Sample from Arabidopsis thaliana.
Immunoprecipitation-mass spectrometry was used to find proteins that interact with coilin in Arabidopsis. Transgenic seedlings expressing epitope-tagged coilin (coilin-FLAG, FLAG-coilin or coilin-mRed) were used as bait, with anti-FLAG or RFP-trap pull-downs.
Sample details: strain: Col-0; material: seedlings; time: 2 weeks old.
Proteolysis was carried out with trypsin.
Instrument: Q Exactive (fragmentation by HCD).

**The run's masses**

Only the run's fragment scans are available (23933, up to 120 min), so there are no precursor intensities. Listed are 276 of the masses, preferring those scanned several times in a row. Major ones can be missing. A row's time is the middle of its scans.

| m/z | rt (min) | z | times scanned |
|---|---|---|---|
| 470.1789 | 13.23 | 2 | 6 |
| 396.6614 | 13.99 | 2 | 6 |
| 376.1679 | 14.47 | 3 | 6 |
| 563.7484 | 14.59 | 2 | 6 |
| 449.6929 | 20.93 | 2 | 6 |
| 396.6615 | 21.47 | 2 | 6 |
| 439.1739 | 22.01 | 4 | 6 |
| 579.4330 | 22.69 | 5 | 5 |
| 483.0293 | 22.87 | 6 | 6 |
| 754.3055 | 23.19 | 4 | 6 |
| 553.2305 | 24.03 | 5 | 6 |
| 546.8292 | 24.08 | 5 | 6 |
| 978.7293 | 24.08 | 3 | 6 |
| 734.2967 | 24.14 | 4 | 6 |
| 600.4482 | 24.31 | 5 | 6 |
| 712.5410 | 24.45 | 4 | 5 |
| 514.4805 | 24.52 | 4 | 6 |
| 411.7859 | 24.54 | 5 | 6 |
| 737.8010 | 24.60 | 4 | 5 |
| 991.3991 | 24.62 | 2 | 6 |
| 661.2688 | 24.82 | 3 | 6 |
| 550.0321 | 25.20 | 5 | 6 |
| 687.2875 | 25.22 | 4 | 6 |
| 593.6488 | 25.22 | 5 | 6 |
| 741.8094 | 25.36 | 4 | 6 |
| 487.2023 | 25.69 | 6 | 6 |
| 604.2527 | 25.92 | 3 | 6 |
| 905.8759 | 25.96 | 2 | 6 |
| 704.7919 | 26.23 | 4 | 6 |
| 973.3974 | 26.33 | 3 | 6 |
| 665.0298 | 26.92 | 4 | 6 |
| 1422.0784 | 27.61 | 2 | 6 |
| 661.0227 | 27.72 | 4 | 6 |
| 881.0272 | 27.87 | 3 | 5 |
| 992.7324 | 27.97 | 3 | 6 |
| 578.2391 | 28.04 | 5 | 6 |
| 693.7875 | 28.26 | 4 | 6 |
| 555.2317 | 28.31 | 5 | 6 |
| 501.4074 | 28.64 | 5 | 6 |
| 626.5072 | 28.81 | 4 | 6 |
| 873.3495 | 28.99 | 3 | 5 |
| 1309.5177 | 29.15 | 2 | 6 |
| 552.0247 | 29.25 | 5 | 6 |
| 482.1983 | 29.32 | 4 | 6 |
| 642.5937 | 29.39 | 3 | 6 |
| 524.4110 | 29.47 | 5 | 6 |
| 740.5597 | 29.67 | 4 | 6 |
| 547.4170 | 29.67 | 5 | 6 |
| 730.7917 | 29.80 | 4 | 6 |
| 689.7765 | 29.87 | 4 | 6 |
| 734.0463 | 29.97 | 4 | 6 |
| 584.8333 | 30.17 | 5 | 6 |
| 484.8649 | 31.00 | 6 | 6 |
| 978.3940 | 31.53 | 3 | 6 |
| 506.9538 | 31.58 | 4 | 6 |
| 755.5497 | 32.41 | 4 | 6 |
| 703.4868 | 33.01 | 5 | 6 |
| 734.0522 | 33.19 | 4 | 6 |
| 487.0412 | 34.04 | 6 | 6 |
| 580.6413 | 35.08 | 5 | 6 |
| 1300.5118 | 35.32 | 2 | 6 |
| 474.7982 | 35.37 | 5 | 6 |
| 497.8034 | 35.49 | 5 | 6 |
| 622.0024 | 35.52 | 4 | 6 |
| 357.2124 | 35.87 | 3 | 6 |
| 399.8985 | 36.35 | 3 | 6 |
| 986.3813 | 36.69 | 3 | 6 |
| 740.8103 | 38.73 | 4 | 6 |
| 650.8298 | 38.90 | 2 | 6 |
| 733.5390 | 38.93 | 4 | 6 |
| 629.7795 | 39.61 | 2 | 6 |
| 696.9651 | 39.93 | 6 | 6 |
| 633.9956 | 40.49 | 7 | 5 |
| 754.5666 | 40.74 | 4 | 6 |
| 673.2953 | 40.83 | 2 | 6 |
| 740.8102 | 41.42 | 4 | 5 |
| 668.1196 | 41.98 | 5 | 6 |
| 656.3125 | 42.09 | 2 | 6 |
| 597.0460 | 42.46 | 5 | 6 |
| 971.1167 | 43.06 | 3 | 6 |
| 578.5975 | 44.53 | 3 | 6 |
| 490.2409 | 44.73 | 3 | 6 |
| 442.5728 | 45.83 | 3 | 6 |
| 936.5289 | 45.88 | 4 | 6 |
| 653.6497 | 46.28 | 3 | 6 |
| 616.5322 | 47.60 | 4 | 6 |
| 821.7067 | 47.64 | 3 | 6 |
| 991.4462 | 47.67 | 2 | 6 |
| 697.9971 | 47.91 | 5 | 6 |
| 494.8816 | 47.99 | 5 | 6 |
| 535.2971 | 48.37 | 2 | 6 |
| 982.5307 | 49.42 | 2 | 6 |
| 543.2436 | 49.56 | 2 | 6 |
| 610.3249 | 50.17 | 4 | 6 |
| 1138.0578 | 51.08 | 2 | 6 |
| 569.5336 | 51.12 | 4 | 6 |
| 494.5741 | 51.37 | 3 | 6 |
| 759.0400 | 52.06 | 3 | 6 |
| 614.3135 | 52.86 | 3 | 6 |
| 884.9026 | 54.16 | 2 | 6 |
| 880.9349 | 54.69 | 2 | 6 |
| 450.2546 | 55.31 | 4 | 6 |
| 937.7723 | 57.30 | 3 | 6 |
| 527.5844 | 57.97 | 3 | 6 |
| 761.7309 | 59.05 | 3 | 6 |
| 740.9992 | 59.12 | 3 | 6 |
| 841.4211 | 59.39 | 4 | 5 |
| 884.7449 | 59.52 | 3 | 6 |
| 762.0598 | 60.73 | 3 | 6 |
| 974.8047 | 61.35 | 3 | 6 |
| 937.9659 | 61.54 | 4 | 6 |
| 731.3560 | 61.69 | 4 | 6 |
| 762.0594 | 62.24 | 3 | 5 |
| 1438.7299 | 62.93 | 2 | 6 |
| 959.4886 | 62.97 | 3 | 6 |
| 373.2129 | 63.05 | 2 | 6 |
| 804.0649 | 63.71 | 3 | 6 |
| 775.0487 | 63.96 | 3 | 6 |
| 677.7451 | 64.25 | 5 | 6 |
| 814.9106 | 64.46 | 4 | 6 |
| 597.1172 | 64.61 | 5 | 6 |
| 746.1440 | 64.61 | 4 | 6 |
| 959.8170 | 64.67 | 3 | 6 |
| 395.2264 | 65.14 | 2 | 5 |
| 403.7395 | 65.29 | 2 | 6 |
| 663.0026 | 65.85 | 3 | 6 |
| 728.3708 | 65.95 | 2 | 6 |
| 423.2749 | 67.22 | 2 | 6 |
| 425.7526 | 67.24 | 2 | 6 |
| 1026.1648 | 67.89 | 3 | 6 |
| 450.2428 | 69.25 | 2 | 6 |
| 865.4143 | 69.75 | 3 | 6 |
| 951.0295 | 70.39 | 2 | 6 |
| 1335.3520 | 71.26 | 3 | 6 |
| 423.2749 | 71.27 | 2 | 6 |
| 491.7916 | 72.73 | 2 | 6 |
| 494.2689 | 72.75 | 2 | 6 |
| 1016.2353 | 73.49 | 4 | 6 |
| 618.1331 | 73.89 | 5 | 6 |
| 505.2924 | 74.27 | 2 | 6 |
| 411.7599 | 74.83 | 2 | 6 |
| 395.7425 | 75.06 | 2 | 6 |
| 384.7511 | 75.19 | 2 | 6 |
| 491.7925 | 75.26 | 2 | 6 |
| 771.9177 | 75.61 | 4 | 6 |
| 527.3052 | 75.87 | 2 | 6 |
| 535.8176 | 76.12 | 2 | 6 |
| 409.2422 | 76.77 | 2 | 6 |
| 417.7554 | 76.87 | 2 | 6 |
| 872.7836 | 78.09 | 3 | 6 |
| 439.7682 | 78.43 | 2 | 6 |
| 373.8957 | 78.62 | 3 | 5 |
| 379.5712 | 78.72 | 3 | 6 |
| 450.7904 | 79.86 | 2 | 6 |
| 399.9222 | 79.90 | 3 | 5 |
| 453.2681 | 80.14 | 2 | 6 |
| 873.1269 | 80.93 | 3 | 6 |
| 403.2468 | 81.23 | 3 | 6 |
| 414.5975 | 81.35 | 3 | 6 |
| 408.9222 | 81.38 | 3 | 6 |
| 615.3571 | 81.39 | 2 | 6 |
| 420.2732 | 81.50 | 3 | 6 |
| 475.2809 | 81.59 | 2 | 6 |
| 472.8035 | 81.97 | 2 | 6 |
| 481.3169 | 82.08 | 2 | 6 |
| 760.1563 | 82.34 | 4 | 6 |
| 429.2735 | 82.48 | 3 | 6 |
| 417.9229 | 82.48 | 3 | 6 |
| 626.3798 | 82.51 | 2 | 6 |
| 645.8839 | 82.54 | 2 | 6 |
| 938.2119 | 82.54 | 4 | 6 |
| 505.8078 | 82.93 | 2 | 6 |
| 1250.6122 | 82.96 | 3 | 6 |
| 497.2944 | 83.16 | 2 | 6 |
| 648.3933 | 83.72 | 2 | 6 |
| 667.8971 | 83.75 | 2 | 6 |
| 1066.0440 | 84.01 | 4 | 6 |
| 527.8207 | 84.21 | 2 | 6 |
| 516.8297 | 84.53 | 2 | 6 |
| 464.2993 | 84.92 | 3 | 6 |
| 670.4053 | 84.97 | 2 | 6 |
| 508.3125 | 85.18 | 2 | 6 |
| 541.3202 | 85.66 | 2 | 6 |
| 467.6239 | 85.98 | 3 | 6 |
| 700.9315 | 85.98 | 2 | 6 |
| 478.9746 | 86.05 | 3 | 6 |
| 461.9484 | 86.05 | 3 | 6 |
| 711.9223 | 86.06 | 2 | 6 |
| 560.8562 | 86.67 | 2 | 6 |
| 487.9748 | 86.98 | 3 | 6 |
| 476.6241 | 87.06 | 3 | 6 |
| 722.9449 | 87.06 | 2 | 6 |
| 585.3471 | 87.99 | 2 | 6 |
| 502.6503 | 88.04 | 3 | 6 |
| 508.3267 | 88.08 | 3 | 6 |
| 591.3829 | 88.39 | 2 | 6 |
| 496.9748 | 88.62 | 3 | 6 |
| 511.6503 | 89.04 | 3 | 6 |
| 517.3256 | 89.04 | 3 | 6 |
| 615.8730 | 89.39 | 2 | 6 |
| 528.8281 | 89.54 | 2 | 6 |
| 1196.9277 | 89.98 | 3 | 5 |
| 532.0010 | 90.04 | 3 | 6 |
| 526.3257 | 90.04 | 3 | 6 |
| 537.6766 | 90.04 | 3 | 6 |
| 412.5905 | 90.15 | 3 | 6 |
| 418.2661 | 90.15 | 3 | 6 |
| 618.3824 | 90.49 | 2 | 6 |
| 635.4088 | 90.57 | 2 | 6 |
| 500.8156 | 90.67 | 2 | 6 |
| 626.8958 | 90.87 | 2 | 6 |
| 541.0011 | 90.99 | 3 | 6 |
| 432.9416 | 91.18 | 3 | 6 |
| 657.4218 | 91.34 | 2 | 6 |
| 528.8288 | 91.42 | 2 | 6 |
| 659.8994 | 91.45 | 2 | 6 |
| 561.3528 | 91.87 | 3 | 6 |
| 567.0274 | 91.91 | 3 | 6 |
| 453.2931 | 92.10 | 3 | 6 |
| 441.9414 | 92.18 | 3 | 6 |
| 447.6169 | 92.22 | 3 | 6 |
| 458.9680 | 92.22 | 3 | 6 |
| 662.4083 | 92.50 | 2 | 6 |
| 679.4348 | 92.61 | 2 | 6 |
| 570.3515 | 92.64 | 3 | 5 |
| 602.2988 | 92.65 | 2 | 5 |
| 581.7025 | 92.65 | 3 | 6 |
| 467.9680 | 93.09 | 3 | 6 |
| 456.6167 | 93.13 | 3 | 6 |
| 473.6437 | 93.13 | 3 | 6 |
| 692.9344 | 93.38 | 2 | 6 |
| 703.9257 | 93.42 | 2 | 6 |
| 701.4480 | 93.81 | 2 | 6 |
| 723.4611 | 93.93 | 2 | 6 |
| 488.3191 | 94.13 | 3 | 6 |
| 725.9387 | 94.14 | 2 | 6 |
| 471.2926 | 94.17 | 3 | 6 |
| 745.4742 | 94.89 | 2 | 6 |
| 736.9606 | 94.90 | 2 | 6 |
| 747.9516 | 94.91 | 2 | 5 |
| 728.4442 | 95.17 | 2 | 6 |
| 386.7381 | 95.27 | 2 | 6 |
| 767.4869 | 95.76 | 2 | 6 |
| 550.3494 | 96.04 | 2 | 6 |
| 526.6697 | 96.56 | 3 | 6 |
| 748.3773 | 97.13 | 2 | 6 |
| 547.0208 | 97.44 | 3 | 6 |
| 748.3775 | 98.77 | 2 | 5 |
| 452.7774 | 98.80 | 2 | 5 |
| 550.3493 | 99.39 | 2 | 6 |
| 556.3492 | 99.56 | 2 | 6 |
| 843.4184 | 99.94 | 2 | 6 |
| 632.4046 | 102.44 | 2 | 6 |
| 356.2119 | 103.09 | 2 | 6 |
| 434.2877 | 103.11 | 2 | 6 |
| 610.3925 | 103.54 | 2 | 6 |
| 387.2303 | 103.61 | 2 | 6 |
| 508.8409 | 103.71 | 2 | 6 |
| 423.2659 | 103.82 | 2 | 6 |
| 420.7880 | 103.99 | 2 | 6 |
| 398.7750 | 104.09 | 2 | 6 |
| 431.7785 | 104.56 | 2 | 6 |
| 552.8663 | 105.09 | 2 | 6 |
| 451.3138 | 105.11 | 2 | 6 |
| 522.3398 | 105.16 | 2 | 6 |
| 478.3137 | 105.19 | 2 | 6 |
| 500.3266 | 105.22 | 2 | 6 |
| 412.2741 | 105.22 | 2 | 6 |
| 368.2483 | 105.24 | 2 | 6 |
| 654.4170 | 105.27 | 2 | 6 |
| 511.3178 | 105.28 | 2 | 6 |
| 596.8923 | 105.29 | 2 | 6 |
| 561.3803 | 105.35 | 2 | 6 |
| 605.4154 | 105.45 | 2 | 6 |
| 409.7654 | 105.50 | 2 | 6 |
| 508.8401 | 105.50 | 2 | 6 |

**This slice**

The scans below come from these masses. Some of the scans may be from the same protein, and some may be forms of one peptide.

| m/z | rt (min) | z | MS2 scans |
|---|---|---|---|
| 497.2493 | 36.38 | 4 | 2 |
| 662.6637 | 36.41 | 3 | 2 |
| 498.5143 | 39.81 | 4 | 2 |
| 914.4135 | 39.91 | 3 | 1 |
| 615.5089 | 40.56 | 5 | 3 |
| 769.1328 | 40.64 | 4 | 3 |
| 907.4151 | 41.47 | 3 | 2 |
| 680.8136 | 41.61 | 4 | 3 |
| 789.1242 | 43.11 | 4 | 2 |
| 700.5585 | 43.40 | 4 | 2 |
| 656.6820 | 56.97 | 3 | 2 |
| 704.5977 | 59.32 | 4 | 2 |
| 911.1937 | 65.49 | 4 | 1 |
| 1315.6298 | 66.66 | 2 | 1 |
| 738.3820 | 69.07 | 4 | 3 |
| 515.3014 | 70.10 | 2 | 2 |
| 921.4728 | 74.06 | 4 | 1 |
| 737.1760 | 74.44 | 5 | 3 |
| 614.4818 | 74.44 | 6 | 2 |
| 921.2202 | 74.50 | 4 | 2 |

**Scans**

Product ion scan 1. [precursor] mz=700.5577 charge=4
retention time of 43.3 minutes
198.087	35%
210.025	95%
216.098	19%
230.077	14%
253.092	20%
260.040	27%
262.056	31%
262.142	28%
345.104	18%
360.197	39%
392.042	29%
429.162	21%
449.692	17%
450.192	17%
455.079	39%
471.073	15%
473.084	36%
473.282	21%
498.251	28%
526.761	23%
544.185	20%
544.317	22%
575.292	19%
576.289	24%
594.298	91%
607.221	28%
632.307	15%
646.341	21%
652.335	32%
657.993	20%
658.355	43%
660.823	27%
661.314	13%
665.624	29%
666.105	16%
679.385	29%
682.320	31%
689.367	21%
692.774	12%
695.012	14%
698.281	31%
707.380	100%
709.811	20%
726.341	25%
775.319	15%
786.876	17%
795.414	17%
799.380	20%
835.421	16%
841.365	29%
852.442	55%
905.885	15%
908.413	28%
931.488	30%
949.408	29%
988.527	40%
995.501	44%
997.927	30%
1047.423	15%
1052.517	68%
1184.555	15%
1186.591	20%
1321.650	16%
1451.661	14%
Marked peaks: 360.20 (y4), 473.28 (y5), 544.32 (y6), 658.36 (y7), 795.41 (y8), 852.44 (y9), 709.81 (y14^2), 775.32 (y15^2), 698.28 (y20^3), 594.30 (b7), 707.38 (b8), 835.42 (y9-17), 575.29 (y12-98^2), 632.31 (y13-98^2), 660.82 (y14-98^2), 1451.66 (y15-98), 726.34 (y15-98^2), 841.37 (y17-98^2), 905.89 (y18-98^2), 949.41 (y19-98^2), 997.93 (y20-98^2), 576.29 (b7-18), 689.37 (b8-18), 679.39 (a8), 429.16 (internal PSED), 544.19 (internal PSEDD)
Top hit: AHGTAVGLPSEDDMGNS(ph)EVGHNALGAGR
Posterior probability: 0.95
Source protein: Probable 2,3-bisphosphoglycerate-independent phosphoglycerate mutase 2 (PGM2, Q9M9K1) (or a close relative)

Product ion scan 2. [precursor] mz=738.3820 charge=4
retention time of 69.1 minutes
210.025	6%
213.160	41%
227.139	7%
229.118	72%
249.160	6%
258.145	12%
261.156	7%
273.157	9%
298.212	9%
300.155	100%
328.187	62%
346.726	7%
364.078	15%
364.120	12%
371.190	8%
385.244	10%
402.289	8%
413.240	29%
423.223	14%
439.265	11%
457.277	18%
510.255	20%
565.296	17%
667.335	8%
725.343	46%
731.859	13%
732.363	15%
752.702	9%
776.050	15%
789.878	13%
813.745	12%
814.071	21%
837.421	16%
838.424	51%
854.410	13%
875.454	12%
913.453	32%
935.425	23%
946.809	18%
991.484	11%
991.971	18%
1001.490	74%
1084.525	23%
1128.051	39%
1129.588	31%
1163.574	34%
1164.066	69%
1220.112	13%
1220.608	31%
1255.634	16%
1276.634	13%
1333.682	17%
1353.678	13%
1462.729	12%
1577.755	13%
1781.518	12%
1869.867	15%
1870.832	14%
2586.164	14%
Marked peaks: 423.22 (y3), 510.26 (y4), 725.34 (y6), 838.42 (y7), 1001.49 (y8), 1129.59 (y9), 565.30 (y9^2), 1276.63 (y10), 1333.68 (y11), 667.34 (y11^2), 1462.73 (y12), 731.86 (y12^2), 1577.76 (y13), 1869.87 (y15), 935.43 (y15^2), 991.97 (y16^2), 1084.53 (y18^2), 1128.05 (y19^2), 1163.57 (y20^2), 776.05 (y20^3), 1220.11 (y21^2), 813.75 (y21^3), 1255.63 (y22^2), 837.42 (y22^3), 913.45 (y24^3), 213.16 (b2), 328.19 (b3), 258.15 (y2-18), 229.12 (internal DL), 273.16 (internal SGK), 298.21 (internal LAL), 300.16 (internal DLA), 413.24 (internal DLAL), 732.36 (y12^2 isotope), 1164.07 (y20^2 isotope), 1220.61 (y21^2 isotope)
Top hit: LVDLALASGKIYEDEGFKYISQSFEK
Posterior probability: 0.99
Source protein: Probable 2,3-bisphosphoglycerate-independent phosphoglycerate mutase 2 (PGM2, Q9M9K1)

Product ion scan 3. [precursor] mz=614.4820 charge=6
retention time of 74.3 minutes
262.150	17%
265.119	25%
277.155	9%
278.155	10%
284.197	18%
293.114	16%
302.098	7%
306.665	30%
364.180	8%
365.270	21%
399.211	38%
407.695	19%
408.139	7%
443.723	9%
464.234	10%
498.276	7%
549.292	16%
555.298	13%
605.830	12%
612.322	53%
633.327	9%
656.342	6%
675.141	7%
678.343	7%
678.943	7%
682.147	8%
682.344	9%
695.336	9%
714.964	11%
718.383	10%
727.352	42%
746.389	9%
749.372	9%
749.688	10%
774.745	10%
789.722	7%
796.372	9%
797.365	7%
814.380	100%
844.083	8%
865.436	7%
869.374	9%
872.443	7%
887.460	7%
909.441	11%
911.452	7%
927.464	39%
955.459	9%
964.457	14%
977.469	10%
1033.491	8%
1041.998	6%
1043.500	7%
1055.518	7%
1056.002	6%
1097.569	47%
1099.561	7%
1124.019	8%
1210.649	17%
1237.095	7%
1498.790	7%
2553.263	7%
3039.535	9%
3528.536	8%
Marked peaks: 262.15 (y2), 399.21 (y3), 498.28 (y4), 555.30 (y5), 278.16 (y5^2), 612.32 (y6), 306.67 (y6^2), 727.35 (y7), 364.18 (y7^2), 814.38 (y8), 407.70 (y8^2), 927.46 (y9), 464.23 (y9^2), 1097.57 (y11), 549.29 (y11^2), 1210.65 (y12), 605.83 (y12^2), 277.16 (b2), 796.37 (y8-18), 797.37 (y8-17), 909.44 (y9-18), 964.46 (b8-18), 265.12 (internal YE-28), 284.20 (internal LIG), 293.11 (internal YE), 302.10 (internal DEG), 408.14 (internal YED)
Top hit: IYEDEGFKYISQSFEKGTVHLIGLLSDGGVHSR
Posterior probability: 0.90
Source protein: Probable 2,3-bisphosphoglycerate-independent phosphoglycerate mutase 2 (PGM2, Q9M9K1)

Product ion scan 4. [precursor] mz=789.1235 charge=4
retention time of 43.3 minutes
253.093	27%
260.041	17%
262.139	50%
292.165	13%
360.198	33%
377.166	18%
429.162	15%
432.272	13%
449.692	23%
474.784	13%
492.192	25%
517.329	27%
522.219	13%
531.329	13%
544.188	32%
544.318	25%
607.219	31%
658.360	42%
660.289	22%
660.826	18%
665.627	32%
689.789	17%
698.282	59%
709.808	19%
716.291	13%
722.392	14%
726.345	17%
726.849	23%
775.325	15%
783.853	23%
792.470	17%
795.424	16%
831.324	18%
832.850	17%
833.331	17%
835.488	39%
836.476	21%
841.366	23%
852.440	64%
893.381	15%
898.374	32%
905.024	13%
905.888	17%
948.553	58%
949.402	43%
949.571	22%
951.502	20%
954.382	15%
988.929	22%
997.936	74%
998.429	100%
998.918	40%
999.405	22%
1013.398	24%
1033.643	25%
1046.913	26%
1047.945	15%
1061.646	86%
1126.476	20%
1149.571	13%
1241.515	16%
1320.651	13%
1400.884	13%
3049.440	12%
Against scan 1, this peptide measures about 354.26 Da heavier. Shared peaks include scan 1's y4, y6, y7, y8, y9, y14^2, y15^2 and y20^3. Moved by the same mass: that scan's b7 to 948.55 (b10 here), b8 to 1061.65 (b11 here).
Marked peaks: 360.20 (y4), 544.32 (y6), 658.36 (y7), 795.42 (y8), 852.44 (y9), 951.50 (y10), 709.81 (y14^2), 775.33 (y15^2), 832.85 (y16^2), 1046.91 (y20^2), 698.28 (y20^3), 792.47 (b8), 948.55 (b10), 474.78 (b10^2), 1061.65 (b11), 531.33 (b11^2), 1149.57 (y12-98), 1320.65 (y14-98), 660.83 (y14-98^2), 726.35 (y15-98^2), 783.85 (y16-98^2), 841.37 (y17-98^2), 905.89 (y18-98^2), 949.40 (y19-98^2), 997.94 (y20-98^2), 1033.64 (a11), 429.16 (internal PSED), 544.19 (internal PSEDD), 726.85 (y15-98^2 isotope), 998.43 (y20-98^2 isotope)
Top hit: LIKAHGTAVGLPSEDDMGNS(ph)EVGHNALGAGR
Posterior probability: 0.95
Source protein: Probable 2,3-bisphosphoglycerate-independent phosphoglycerate mutase 2 (PGM2, Q9M9K1) (or a close relative)

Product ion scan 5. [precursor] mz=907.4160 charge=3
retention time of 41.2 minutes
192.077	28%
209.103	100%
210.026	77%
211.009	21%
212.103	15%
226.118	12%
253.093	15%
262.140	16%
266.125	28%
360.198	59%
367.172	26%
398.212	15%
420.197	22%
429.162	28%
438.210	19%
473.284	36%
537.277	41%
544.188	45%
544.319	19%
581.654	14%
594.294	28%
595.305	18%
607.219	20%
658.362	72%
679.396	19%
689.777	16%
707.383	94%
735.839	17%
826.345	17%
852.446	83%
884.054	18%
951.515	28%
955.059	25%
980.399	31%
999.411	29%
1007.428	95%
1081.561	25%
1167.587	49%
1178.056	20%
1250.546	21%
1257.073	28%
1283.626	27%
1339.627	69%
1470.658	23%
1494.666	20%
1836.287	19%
Against scan 1, this peptide measures about 78.98 Da lighter. Shared peaks include scan 1's b7, b8, y4, y5, y6, y7 and y9. Shifted by that mass, divided by the ion's charge: that scan's y15^2 to 735.84.
Marked peaks: 360.20 (y4), 473.28 (y5), 544.32 (y6), 658.36 (y7), 398.21 (y8^2), 852.45 (y9), 951.52 (y10), 1167.59 (y12), 1339.63 (y14), 1470.66 (y15), 735.84 (y15^2), 1007.43 (y20^2), 209.10 (b2), 266.13 (b3), 367.17 (b4), 438.21 (b5), 537.28 (b6), 594.29 (b7), 707.38 (b8), 420.20 (b5-18), 429.16 (internal PSED), 544.19 (internal PSEDD)
Top hit: AHGTAVGLPSEDDMGN(deam)SEVGHNALGAGR
Posterior probability: 0.98
Source protein: Probable 2,3-bisphosphoglycerate-independent phosphoglycerate mutase 2 (PGM2, Q9M9K1) (or a close relative)

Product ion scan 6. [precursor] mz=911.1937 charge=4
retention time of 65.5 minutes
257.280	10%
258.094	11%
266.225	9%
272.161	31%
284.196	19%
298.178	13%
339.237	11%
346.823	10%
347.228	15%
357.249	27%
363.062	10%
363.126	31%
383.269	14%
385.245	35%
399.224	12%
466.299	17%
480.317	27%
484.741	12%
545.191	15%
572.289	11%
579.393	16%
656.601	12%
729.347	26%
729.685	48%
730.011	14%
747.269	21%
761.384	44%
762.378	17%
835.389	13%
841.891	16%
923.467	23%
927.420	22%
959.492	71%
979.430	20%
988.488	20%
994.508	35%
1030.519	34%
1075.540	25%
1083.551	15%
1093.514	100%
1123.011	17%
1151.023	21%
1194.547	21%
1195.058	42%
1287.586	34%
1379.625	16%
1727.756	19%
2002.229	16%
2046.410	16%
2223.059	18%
Marked peaks: 347.23 (y3), 761.38 (y7), 959.49 (y9), 1030.52 (y10), 923.47 (y16^2), 1093.51 (y19^2), 729.35 (y19^3), 1151.02 (y20^2), 1194.55 (y21^2), 1287.59 (y23^2), 272.16 (b3), 385.25 (b4), 480.32 (b5-18), 579.39 (b6-18), 357.25 (a4), 284.20 (internal IGL), 729.69 (y19^3 isotope), 1195.06 (y21^2 isotope)
Top hit: TIGLIVLDGWGESDPDQYNC(cam)IHKAPTPAMDSLK
Posterior probability: 0.90
Source protein: Probable 2,3-bisphosphoglycerate-independent phosphoglycerate mutase 2 (PGM2, Q9M9K1)

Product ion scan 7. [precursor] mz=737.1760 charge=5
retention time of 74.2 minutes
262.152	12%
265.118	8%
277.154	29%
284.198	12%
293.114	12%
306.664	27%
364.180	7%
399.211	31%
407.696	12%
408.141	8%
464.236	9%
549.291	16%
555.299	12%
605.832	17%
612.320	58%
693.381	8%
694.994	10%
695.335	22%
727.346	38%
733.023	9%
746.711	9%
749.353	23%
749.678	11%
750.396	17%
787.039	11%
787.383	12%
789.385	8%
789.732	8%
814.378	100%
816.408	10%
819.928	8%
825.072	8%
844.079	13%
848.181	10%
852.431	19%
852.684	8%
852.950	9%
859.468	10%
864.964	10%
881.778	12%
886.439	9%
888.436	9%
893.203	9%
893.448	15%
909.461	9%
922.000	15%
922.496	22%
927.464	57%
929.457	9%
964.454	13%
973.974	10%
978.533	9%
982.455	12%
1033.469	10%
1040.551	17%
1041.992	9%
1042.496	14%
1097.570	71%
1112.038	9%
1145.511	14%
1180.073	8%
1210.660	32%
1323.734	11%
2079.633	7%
The same neutral mass as scan 3, in a different charge state and at about the same time. The peaks in common include scan 3's y8, y8^2, y9, y9^2, y11, y11^2, y12 and y12^2.
Marked peaks: 262.15 (y2), 399.21 (y3), 555.30 (y5), 612.32 (y6), 306.66 (y6^2), 727.35 (y7), 364.18 (y7^2), 814.38 (y8), 407.70 (y8^2), 927.46 (y9), 464.24 (y9^2), 1040.55 (y10), 1097.57 (y11), 549.29 (y11^2), 1210.66 (y12), 605.83 (y12^2), 1323.73 (y13), 859.47 (y17^2), 277.15 (b2), 982.46 (b8), 1145.51 (b9), 1180.07 (b20^2), 787.04 (b20^3), 909.46 (y9-18), 964.45 (b8-18), 973.97 (b16-18^2), 265.12 (internal YE-28), 284.20 (internal LIG), 293.11 (internal YE), 408.14 (internal YED)
Top hit: IYEDEGFKYISQSFEKGTVHLIGLLSDGGVHSR
Posterior probability: 0.90
Source protein: Probable 2,3-bisphosphoglycerate-independent phosphoglycerate mutase 2 (PGM2, Q9M9K1)

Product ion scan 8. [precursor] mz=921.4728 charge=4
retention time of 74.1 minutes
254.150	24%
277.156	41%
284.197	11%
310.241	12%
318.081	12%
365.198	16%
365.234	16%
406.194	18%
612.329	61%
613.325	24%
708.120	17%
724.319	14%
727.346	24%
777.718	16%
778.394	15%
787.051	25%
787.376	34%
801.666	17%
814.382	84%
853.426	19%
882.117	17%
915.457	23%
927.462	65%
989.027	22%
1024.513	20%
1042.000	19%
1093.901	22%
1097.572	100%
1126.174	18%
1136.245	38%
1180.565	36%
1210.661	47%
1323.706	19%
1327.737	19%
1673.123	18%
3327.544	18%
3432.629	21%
Marked peaks: 612.33 (y6), 727.35 (y7), 814.38 (y8), 927.46 (y9), 1097.57 (y11), 1210.66 (y12), 277.16 (b2), 406.19 (b3), 787.05 (b20^3), 284.20 (internal LIG)
Top hit: IYEDEGFKYISQSFEKGTVHLIGLLSDGGVHSR at M+1
Posterior probability: 0.85
Source protein: Probable 2,3-bisphosphoglycerate-independent phosphoglycerate mutase 2 (PGM2, Q9M9K1)

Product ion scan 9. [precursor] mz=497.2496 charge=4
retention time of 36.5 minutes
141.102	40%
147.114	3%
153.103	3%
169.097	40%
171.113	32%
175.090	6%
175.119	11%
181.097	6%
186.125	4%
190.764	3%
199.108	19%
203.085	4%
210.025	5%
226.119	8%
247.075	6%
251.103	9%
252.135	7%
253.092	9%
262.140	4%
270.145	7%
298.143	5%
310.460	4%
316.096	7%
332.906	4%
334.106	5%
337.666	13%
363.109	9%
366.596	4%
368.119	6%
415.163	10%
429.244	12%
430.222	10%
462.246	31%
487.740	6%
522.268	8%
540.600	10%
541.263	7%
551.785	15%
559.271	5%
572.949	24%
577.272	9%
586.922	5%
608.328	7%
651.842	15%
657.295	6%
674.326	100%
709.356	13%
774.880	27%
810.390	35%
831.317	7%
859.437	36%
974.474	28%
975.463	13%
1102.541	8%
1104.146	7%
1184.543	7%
Marked peaks: 175.12 (y1), 462.25 (y3), 577.27 (y4), 674.33 (y5), 337.67 (y5^2), 859.44 (y7), 430.22 (y7^2), 974.47 (y8), 487.74 (y8^2), 551.79 (y9^2), 608.33 (y10^2), 651.84 (y11^2), 709.36 (y12^2), 774.88 (y13^2), 810.39 (y14^2), 540.60 (y14^3), 572.95 (y15^3), 169.10 (b2), 270.15 (b3), 657.30 (y5-17), 252.14 (b3-18), 141.10 (a2), 171.11 (internal PT-28), 175.09 (internal AM-28), 181.10 (internal PT-18), 186.13 (internal GK), 199.11 (internal PT), 203.09 (internal AM), 247.08 (internal MD), 316.10 (internal MDS-18), 334.11 (internal MDS), 415.16 (internal PAMD), 429.24 (internal KDGK)
Top hit: APTPAMDSLKDGKPDTWR
Posterior probability: 0.99
Source protein: Probable 2,3-bisphosphoglycerate-independent phosphoglycerate mutase 2 (PGM2, Q9M9K1)

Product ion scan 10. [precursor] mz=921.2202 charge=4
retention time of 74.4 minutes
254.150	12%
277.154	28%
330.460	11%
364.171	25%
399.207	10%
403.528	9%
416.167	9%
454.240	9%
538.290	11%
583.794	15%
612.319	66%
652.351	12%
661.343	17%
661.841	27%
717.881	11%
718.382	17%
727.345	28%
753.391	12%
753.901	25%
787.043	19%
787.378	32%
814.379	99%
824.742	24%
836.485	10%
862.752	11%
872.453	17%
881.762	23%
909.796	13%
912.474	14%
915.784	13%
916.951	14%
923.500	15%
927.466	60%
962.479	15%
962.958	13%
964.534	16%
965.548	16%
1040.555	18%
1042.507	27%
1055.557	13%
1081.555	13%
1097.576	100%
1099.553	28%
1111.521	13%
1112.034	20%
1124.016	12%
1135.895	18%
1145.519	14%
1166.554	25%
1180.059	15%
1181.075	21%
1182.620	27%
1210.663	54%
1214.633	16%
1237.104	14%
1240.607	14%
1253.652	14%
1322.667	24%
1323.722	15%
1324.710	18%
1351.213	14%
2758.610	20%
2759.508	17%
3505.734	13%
The same neutral mass as scan 3, in a different charge state and at about the same time. The peaks in common include scan 3's y3, y6, y7, y7^2, y8, y9, y11 and y12.
Marked peaks: 399.21 (y3), 612.32 (y6), 727.35 (y7), 364.17 (y7^2), 814.38 (y8), 927.47 (y9), 1040.56 (y10), 1097.58 (y11), 1210.66 (y12), 1323.72 (y13), 1135.90 (y31^3), 277.15 (b2), 1145.52 (b9), 1111.52 (b19^2), 1180.06 (b20^2), 787.04 (b20^3), 824.74 (b21^3), 1240.61 (b10-18), 916.95 (p-17^4), 787.38 (b20^3 isotope)
Top hit: IYEDEGFKYISQSFEKGTVHLIGLLSDGGVHSR
Posterior probability: 0.90
Source protein: Probable 2,3-bisphosphoglycerate-independent phosphoglycerate mutase 2 (PGM2, Q9M9K1)

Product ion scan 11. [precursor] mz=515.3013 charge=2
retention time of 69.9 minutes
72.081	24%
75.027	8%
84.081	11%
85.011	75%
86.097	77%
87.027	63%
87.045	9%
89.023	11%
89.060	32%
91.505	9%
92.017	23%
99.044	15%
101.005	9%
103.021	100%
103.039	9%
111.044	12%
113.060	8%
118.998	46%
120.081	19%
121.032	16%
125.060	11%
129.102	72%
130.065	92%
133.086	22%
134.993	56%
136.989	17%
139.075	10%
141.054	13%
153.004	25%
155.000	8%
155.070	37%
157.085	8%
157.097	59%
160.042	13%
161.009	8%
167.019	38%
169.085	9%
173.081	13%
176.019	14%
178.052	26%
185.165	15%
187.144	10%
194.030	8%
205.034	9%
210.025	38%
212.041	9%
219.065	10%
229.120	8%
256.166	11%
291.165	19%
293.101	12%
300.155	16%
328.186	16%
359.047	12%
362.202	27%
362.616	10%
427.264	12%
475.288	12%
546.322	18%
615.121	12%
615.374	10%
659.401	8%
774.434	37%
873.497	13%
Marked peaks: 291.17 (y3), 362.20 (y4), 475.29 (y5), 546.32 (y6), 659.40 (y7), 774.43 (y8), 873.50 (y9), 157.10 (b1), 256.17 (b2), 129.10 (a1), 300.16 (internal DLA), 328.19 (internal VDL), 72.08 (imm(V)), 84.08 (imm(K-17)), 86.10 (imm(L/I))
Top hit: (carb)-LVDLALASGK
Posterior probability: 0.85
Source protein: Probable 2,3-bisphosphoglycerate-independent phosphoglycerate mutase 2 (PGM2, Q9M9K1)

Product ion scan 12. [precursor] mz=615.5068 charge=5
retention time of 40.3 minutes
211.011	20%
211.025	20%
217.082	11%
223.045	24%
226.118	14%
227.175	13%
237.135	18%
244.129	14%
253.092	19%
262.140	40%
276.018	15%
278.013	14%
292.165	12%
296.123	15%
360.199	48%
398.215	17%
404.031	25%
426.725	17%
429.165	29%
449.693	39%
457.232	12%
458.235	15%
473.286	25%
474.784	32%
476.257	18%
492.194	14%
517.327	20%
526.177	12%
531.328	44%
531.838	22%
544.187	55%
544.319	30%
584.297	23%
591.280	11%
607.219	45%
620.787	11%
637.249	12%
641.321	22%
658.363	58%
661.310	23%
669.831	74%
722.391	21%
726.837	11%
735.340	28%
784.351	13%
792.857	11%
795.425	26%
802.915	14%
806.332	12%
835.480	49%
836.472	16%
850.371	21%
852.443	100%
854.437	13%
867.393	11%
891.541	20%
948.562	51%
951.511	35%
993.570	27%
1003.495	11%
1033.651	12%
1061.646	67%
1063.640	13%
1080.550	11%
Relative to scan 4, the neutral mass is about 79.97 Da lighter. Recurring here: scan 4's b11, b11^2, y4, y6, y7, y8, y9 and y10. Shifted by that mass, divided by the ion's charge: that scan's y14^2 to 669.83, y16^2 to 792.86.
Marked peaks: 360.20 (y4), 473.29 (y5), 544.32 (y6), 658.36 (y7), 795.43 (y8), 398.22 (y8^2), 852.44 (y9), 426.73 (y9^2), 951.51 (y10), 476.26 (y10^2), 1080.55 (y11), 584.30 (y12^2), 641.32 (y13^2), 669.83 (y14^2), 792.86 (y16^2), 850.37 (y17^2), 227.18 (b2), 891.54 (b9), 948.56 (b10), 474.78 (b10^2), 1061.65 (b11), 531.33 (b11^2), 802.92 (b16^2), 661.31 (y14-17^2), 726.84 (y15-17^2), 784.35 (y16-17^2), 1033.65 (a11), 217.08 (internal SE), 544.19 (internal PSEDD)
Top hit: LIKAHGTAVGLPSEDDMGNSEVGHNALGAGR
Posterior probability: 0.99
Source protein: Probable 2,3-bisphosphoglycerate-independent phosphoglycerate mutase 2 (PGM2, Q9M9K1) (or a close relative)

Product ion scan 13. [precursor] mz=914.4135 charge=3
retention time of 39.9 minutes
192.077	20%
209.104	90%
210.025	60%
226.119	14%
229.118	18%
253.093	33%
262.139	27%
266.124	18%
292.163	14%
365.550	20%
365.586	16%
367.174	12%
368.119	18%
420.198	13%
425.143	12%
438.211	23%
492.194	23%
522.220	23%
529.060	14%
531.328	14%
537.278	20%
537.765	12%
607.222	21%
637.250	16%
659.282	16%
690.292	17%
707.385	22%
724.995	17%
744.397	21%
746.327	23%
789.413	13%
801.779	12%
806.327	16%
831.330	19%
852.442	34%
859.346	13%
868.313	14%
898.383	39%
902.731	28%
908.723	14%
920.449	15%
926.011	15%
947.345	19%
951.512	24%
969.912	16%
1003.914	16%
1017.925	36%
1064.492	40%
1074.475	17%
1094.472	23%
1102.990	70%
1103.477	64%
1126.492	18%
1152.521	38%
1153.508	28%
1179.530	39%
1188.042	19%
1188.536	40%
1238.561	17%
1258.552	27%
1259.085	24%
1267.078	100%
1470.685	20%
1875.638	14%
Marked peaks: 852.44 (y9), 951.51 (y10), 1017.93 (y20^2), 1074.48 (y21^2), 1102.99 (y22^2), 1152.52 (y23^2), 1188.04 (y24^2), 1238.56 (y25^2), 1267.08 (y26^2), 209.10 (b2), 266.12 (b3), 367.17 (b4), 438.21 (b5), 537.28 (b6), 707.39 (b8), 1094.47 (y22-17^2), 1179.53 (y24-17^2), 1258.55 (y26-17^2), 420.20 (b5-18), 1188.54 (y24^2 isotope)
Top hit: AHGTAVGLPSEDDMGNSEVGHNALGAGR with a sodium ion in place of a proton (+21.982 Da); the site is not settled
Posterior probability: 0.40
Source protein: Probable 2,3-bisphosphoglycerate-independent phosphoglycerate mutase 2 (PGM2, Q9M9K1) (or a close relative), if the peptide is right

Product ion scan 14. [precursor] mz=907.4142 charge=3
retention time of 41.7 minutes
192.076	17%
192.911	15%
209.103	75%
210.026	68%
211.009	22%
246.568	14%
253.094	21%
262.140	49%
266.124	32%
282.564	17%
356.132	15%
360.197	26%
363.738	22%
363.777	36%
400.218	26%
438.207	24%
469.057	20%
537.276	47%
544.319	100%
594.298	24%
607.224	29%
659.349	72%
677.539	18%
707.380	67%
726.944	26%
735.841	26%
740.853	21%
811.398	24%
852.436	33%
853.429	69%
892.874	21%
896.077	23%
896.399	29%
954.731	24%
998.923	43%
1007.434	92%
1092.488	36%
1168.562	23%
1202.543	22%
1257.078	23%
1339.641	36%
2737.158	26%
The same precursor as scan 5 and at about the same time. A modification may sit on another residue here, which would move the fragments between the two sites. Shared peaks include scan 5's b6, b7, b8, y4, y6, y14, y15^2 and y20^2.
Marked peaks: 360.20 (y4), 544.32 (y6), 659.35 (y7), 853.43 (y9), 1168.56 (y12), 1339.64 (y14), 735.84 (y15^2), 1007.43 (y20^2), 1092.49 (y22^2), 209.10 (b2), 266.12 (b3), 438.21 (b5), 537.28 (b6), 594.30 (b7), 707.38 (b8), 998.92 (y20-17^2), 253.09 (internal HN(deam))
Top hit: AHGTAVGLPSEDDMGNSEVGHN(deam)ALGAGR
Posterior probability: 0.90
Source protein: Probable 2,3-bisphosphoglycerate-independent phosphoglycerate mutase 2 (PGM2, Q9M9K1) (or a close relative)

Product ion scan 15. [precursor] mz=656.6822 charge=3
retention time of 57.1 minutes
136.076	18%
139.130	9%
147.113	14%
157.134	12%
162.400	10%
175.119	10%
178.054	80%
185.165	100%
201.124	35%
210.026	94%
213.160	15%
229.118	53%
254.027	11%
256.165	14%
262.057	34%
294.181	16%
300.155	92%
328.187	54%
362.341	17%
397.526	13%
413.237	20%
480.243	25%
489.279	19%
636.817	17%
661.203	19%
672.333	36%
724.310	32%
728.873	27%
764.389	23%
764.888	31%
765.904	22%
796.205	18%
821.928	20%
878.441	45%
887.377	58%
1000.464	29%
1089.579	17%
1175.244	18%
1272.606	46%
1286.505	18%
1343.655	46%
Compared with scan 2, the neutral mass is about 982.47 Da lighter. Shared peaks include scan 2's b2 and b3. Moved by the same mass, divided by the ion's charge: that scan's y9 to 147.11 (y1 here), y12 to 480.24 (y4 here), y15 to 887.38 (y7 here), y19^2 to 636.82 (y11^2 here), y20^2 to 672.33 (y12^2 here).
Marked peaks: 147.11 (y1), 294.18 (y2), 480.24 (y4), 724.31 (y6), 887.38 (y7), 1000.46 (y8), 1272.61 (y11), 636.82 (y11^2), 1343.66 (y12), 672.33 (y12^2), 728.87 (y13^2), 764.39 (y14^2), 878.44 (y16^2), 213.16 (b2), 328.19 (b3), 185.17 (a2), 201.12 (internal DL-28), 229.12 (internal DL), 256.17 (internal ALA), 300.16 (internal DLA), 413.24 (internal DLAL), 136.08 (imm(Y)), 764.89 (y14^2 isotope)
Top hit: LVDLALASGKIYEDEGFK
Posterior probability: 0.99
Source protein: Probable 2,3-bisphosphoglycerate-independent phosphoglycerate mutase 2 (PGM2, Q9M9K1)

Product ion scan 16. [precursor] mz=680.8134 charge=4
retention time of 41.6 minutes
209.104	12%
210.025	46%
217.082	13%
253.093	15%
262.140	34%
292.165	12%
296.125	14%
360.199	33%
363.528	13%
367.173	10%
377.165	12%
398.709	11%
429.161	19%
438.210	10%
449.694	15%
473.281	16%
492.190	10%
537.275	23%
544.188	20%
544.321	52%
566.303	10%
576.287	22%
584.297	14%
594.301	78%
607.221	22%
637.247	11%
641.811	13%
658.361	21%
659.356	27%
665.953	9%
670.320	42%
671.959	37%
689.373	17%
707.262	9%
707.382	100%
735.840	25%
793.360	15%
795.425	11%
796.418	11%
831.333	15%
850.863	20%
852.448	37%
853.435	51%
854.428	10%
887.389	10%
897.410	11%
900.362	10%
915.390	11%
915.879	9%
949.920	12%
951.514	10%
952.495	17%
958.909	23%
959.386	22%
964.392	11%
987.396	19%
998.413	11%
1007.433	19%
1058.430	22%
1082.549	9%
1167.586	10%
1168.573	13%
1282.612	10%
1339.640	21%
Same neutral mass as scan 5, at another charge and at about the same time. Shared peaks include scan 5's y6, y7, y9, y10, y12, y14, y15^2 and y20^2.
Marked peaks: 360.20 (y4), 473.28 (y5), 544.32 (y6), 658.36 (y7), 795.43 (y8), 852.45 (y9), 951.51 (y10), 1167.59 (y12), 584.30 (y12^2), 1282.61 (y13), 641.81 (y13^2), 1339.64 (y14), 670.32 (y14^2), 735.84 (y15^2), 793.36 (y16^2), 850.86 (y17^2), 915.39 (y18^2), 958.91 (y19^2), 1007.43 (y20^2), 671.96 (y20^3), 209.10 (b2), 367.17 (b4), 438.21 (b5), 537.28 (b6), 594.30 (b7), 707.38 (b8), 998.41 (y20-18^2), 576.29 (b7-18), 689.37 (b8-18), 566.30 (a7), 217.08 (internal SE), 429.16 (internal PSED), 544.19 (internal PSEDD)
Top hit: AHGTAVGLPSEDDMGN(deam)SEVGHNALGAGR
Posterior probability: 0.95
Source protein: Probable 2,3-bisphosphoglycerate-independent phosphoglycerate mutase 2 (PGM2, Q9M9K1) (or a close relative)

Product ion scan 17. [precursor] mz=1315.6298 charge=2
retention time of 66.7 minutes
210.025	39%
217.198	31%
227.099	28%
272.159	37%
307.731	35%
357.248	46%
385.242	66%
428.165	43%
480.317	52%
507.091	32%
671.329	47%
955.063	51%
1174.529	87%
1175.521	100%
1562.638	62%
Marked peaks: 671.33 (y5), 1174.53 (y9), 1562.64 (y13), 272.16 (b3), 385.24 (b4), 480.32 (b5-18), 357.25 (a4)
Top hit: TIGLIVLDGWGESDPDQYNC(cam)IHK
Posterior probability: 0.60
Source protein: Probable 2,3-bisphosphoglycerate-independent phosphoglycerate mutase 2 (PGM2, Q9M9K1), if the peptide is right

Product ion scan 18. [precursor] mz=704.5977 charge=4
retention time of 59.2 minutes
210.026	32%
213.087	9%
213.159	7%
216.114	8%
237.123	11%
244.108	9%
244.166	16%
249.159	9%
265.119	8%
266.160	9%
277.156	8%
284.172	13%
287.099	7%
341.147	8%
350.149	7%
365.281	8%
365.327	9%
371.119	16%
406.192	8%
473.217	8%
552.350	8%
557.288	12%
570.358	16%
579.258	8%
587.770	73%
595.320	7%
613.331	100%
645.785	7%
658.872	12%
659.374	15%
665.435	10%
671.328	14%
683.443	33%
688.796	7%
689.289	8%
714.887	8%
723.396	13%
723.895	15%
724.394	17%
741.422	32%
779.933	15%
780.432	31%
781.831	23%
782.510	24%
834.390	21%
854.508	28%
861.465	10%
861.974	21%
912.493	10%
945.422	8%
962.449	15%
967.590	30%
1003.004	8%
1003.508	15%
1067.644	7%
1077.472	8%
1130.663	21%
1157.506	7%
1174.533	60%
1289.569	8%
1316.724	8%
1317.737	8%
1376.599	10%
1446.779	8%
Marked peaks: 284.17 (y2), 557.29 (y4), 671.33 (y5), 834.39 (y6), 962.45 (y7), 1077.47 (y8), 1174.53 (y9), 587.77 (y9^2), 1289.57 (y10), 1376.60 (y11), 688.80 (y11^2), 781.83 (y13^2), 570.36 (b6), 683.44 (b7), 782.51 (b8), 1067.64 (b11), 266.16 (y2-18), 945.42 (y7-17), 473.22 (y7-17^2), 1157.51 (y9-17), 579.26 (y9-17^2), 552.35 (b6-18), 665.44 (b7-18), 341.15 (internal PDQ)
Top hit: GKTIGLIVLDGWGESDPDQYNC(cam)IHK
Posterior probability: 0.99
Source protein: Probable 2,3-bisphosphoglycerate-independent phosphoglycerate mutase 2 (PGM2, Q9M9K1)

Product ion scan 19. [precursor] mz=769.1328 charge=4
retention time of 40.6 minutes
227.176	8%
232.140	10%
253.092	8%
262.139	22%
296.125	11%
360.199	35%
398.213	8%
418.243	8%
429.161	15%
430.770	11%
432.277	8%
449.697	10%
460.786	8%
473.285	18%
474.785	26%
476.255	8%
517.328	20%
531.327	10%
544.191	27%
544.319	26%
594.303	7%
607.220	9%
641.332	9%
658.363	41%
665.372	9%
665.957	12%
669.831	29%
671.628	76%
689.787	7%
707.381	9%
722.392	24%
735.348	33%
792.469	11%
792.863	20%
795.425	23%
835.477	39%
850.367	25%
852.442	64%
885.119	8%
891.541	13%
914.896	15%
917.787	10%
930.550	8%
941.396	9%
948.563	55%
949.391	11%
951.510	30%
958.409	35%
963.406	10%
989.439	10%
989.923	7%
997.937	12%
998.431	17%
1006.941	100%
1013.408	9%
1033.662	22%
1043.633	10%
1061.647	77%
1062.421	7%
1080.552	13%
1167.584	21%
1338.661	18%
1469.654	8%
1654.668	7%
The same neutral mass as scan 12, at another charge and at about the same time. Recurring here: that scan's y8^2, y9, y10, y10^2, y11, y14^2, y16^2 and y17^2.
Marked peaks: 232.14 (y2), 360.20 (y4), 473.29 (y5), 544.32 (y6), 658.36 (y7), 795.43 (y8), 398.21 (y8^2), 852.44 (y9), 951.51 (y10), 476.26 (y10^2), 1080.55 (y11), 1167.58 (y12), 1338.66 (y14), 669.83 (y14^2), 735.35 (y15^2), 792.86 (y16^2), 850.37 (y17^2), 914.90 (y18^2), 958.41 (y19^2), 1006.94 (y20^2), 671.63 (y20^3), 227.18 (b2), 792.47 (b8), 891.54 (b9), 948.56 (b10), 474.79 (b10^2), 1061.65 (b11), 531.33 (b11^2), 641.33 (y7-17), 997.94 (y20-18^2), 998.43 (y20-17^2), 930.55 (b10-18), 1043.63 (b11-18), 429.16 (internal PSED), 544.19 (internal PSEDD)
Top hit: LIKAHGTAVGLPSEDDMGNSEVGHNALGAGR
Posterior probability: 0.99
Source protein: Probable 2,3-bisphosphoglycerate-independent phosphoglycerate mutase 2 (PGM2, Q9M9K1) (or a close relative)

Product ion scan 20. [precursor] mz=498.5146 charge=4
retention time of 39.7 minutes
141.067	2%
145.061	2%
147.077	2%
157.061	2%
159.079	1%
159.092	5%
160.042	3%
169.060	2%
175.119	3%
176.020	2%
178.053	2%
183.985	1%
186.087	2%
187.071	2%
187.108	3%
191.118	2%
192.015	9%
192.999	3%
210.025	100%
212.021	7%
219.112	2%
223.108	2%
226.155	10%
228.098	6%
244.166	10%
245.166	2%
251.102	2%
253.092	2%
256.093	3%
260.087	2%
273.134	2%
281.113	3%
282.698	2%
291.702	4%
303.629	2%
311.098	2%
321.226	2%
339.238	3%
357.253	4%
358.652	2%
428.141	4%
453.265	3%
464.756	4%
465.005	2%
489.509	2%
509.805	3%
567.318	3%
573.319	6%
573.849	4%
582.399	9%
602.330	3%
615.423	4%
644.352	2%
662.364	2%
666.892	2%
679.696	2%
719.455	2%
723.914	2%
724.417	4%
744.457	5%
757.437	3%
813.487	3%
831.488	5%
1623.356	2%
Marked peaks: 244.17 (y2), 357.25 (y3), 582.40 (y5), 291.70 (y5^2), 719.46 (y6), 453.27 (y8^2), 509.81 (y9^2), 573.85 (y10^2), 666.89 (y11^2), 723.91 (y12^2), 573.32 (y15^3), 602.33 (y16^3), 187.07 (b2), 226.16 (y2-18), 339.24 (y3-18), 169.06 (b2-18), 256.09 (b3-18), 428.14 (b5-18), 159.08 (a2), 260.09 (internal SGD), 159.09 (imm(W)), 724.42 (y12^2 isotope)
Top hit: (ac)-GSSGDVNWKLADHPKLPK
Posterior probability: 0.99
Source protein: Probable 2,3-bisphosphoglycerate-independent phosphoglycerate mutase 2 (PGM2, Q9M9K1)

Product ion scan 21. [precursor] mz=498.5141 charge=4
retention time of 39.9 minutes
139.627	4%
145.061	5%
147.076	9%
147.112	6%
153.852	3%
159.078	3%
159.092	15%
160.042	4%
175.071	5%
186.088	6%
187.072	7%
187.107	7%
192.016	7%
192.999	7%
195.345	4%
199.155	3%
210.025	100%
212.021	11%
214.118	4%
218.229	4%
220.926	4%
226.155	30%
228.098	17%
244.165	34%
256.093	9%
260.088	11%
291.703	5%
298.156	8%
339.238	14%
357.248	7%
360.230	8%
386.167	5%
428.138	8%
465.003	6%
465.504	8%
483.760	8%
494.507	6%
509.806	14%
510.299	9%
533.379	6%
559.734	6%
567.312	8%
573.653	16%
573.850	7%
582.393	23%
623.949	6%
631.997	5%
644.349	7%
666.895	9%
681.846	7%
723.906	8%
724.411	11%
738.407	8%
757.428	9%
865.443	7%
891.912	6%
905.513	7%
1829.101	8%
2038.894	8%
Same precursor as scan 20 and at about the same time. Recurring here: scan 20's y2, y3, y5, y5^2, y9^2, y10^2, y11^2 and y12^2.
Marked peaks: 147.11 (y1), 244.17 (y2), 357.25 (y3), 582.39 (y5), 291.70 (y5^2), 360.23 (y6^2), 905.51 (y8), 509.81 (y9^2), 573.85 (y10^2), 666.90 (y11^2), 723.91 (y12^2), 187.07 (b2), 226.16 (y2-18), 339.24 (y3-18), 256.09 (b3-18), 428.14 (b5-18), 865.44 (b16-18^2), 159.08 (a2), 260.09 (internal SGD), 386.17 (internal GDVN), 159.09 (imm(W)), 724.41 (y12^2 isotope)
Top hit: (ac)-GSSGDVNWKLADHPKLPK
Posterior probability: 0.99
Source protein: Probable 2,3-bisphosphoglycerate-independent phosphoglycerate mutase 2 (PGM2, Q9M9K1)

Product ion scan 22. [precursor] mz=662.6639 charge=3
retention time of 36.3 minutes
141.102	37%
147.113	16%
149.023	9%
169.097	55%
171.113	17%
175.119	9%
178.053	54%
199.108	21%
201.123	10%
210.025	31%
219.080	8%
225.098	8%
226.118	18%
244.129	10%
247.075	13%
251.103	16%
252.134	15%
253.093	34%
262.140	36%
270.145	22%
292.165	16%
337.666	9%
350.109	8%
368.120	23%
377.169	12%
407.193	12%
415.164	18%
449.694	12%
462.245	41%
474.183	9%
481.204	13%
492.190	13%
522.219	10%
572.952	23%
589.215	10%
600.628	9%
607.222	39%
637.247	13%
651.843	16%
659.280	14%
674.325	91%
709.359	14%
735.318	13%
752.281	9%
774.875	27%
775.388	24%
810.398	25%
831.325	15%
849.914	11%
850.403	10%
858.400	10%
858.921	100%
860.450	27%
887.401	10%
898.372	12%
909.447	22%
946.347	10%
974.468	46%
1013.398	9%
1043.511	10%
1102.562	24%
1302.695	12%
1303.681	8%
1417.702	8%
The same neutral mass as scan 9, in a different charge state and at about the same time. The peaks in common include that scan's y5, y5^2, y8, y11^2, y12^2, y13^2, y14^2 and y15^3.
Marked peaks: 175.12 (y1), 462.25 (y3), 674.33 (y5), 337.67 (y5^2), 974.47 (y8), 1102.56 (y9), 651.84 (y11^2), 1417.70 (y12), 709.36 (y12^2), 774.88 (y13^2), 810.40 (y14^2), 858.92 (y15^2), 572.95 (y15^3), 909.45 (y16^2), 169.10 (b2), 270.15 (b3), 849.91 (y15-18^2), 850.40 (y15-17^2), 252.13 (b3-18), 141.10 (a2), 171.11 (internal PT-28), 199.11 (internal PT), 201.12 (internal SL), 219.08 (internal MD-28), 244.13 (internal KD), 247.08 (internal MD), 415.16 (internal PAMD)
Top hit: APTPAMDSLKDGKPDTWR
Posterior probability: 0.99
Source protein: Probable 2,3-bisphosphoglycerate-independent phosphoglycerate mutase 2 (PGM2, Q9M9K1)

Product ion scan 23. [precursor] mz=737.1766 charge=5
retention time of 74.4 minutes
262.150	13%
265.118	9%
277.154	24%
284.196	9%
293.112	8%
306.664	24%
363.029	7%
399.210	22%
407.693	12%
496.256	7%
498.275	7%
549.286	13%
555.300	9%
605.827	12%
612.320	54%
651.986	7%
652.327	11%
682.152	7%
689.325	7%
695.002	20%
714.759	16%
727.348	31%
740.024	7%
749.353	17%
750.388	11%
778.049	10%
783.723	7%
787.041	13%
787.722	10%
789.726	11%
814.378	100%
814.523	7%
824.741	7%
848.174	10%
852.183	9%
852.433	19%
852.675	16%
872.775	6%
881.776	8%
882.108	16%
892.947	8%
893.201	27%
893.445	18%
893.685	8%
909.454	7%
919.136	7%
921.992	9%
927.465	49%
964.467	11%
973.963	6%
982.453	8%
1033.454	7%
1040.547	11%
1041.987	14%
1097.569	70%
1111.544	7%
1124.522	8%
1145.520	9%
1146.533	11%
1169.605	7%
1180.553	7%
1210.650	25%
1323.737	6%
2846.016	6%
The same neutral mass as scan 3, in a different charge state and at about the same time. Recurring here: that scan's y7, y8, y8^2, y9, y11, y11^2, y12 and y12^2.
Marked peaks: 262.15 (y2), 399.21 (y3), 498.28 (y4), 555.30 (y5), 612.32 (y6), 306.66 (y6^2), 727.35 (y7), 814.38 (y8), 407.69 (y8^2), 927.47 (y9), 1040.55 (y10), 1097.57 (y11), 549.29 (y11^2), 1210.65 (y12), 605.83 (y12^2), 1323.74 (y13), 277.15 (b2), 982.45 (b8), 1145.52 (b9), 1111.54 (b19^2), 787.04 (b20^3), 824.74 (b21^3), 919.14 (b24^3), 909.45 (y9-18), 973.96 (b16-18^2), 265.12 (internal YE-28), 284.20 (internal LIG), 293.11 (internal YE), 496.26 (internal GFKY), 1146.53 (b9 isotope)
Top hit: IYEDEGFKYISQSFEKGTVHLIGLLSDGGVHSR
Posterior probability: 0.99
Source protein: Probable 2,3-bisphosphoglycerate-independent phosphoglycerate mutase 2 (PGM2, Q9M9K1)

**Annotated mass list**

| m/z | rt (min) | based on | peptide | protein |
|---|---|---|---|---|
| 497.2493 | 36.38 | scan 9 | APTPAMDSLKDGKPDTWR | PGM2 |
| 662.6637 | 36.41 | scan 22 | APTPAMDSLKDGKPDTWR | PGM2 |
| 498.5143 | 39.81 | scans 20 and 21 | (ac)-GSSGDVNWKLADHPKLPK | PGM2 |
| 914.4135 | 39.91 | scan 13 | AHGTAVGLPSEDDMGNSEVGHNALGAGR with a sodium ion in place of a proton (+21.982 Da); the site is not settled (only a guess) | PGM2 (or a close relative), if the peptide is right |
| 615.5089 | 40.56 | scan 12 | LIKAHGTAVGLPSEDDMGNSEVGHNALGAGR | PGM2 (or a close relative) |
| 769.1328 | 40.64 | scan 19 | LIKAHGTAVGLPSEDDMGNSEVGHNALGAGR | PGM2 (or a close relative) |
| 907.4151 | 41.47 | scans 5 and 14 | AHGTAVGLPSEDDMGN(deam)SEVGHNALGAGR | PGM2 (or a close relative) |
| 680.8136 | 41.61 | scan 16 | AHGTAVGLPSEDDMGN(deam)SEVGHNALGAGR | PGM2 (or a close relative) |
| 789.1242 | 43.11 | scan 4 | LIKAHGTAVGLPSEDDMGNS(ph)EVGHNALGAGR | PGM2 (or a close relative) |
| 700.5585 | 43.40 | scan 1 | AHGTAVGLPSEDDMGNS(ph)EVGHNALGAGR | PGM2 (or a close relative) |
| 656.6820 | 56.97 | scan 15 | LVDLALASGKIYEDEGFK | PGM2 |
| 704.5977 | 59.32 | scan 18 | GKTIGLIVLDGWGESDPDQYNC(cam)IHK | PGM2 |
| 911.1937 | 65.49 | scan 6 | TIGLIVLDGWGESDPDQYNC(cam)IHKAPTPAMDSLK | PGM2 |
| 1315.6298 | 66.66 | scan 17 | TIGLIVLDGWGESDPDQYNC(cam)IHK (uncertain) | PGM2, if the peptide is right |
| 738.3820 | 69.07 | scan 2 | LVDLALASGKIYEDEGFKYISQSFEK | PGM2 |
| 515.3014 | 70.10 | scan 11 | (carb)-LVDLALASGK | PGM2 |
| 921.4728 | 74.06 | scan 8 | IYEDEGFKYISQSFEKGTVHLIGLLSDGGVHSR at M+1 | PGM2 |
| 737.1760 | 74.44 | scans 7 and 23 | IYEDEGFKYISQSFEKGTVHLIGLLSDGGVHSR | PGM2 |
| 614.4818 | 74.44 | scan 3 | IYEDEGFKYISQSFEKGTVHLIGLLSDGGVHSR | PGM2 |
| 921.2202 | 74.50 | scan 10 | IYEDEGFKYISQSFEKGTVHLIGLLSDGGVHSR | PGM2 |

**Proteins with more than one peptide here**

- Scans 1, 2, 3, 4, 5, 6, 7, 8, 9, 10, 11, 12, 14, 15, 16, 18, 19, 20, 21, 22 and 23: 10 peptides of Probable 2,3-bisphosphoglycerate-independent phosphoglycerate mutase 2 (PGM2, Q9M9K1). These scans cover residues 2-93 and 101-143 of its 560 residues. 2 of the peptides could also come from a close relative. Scans 13 and 17 may belong here too.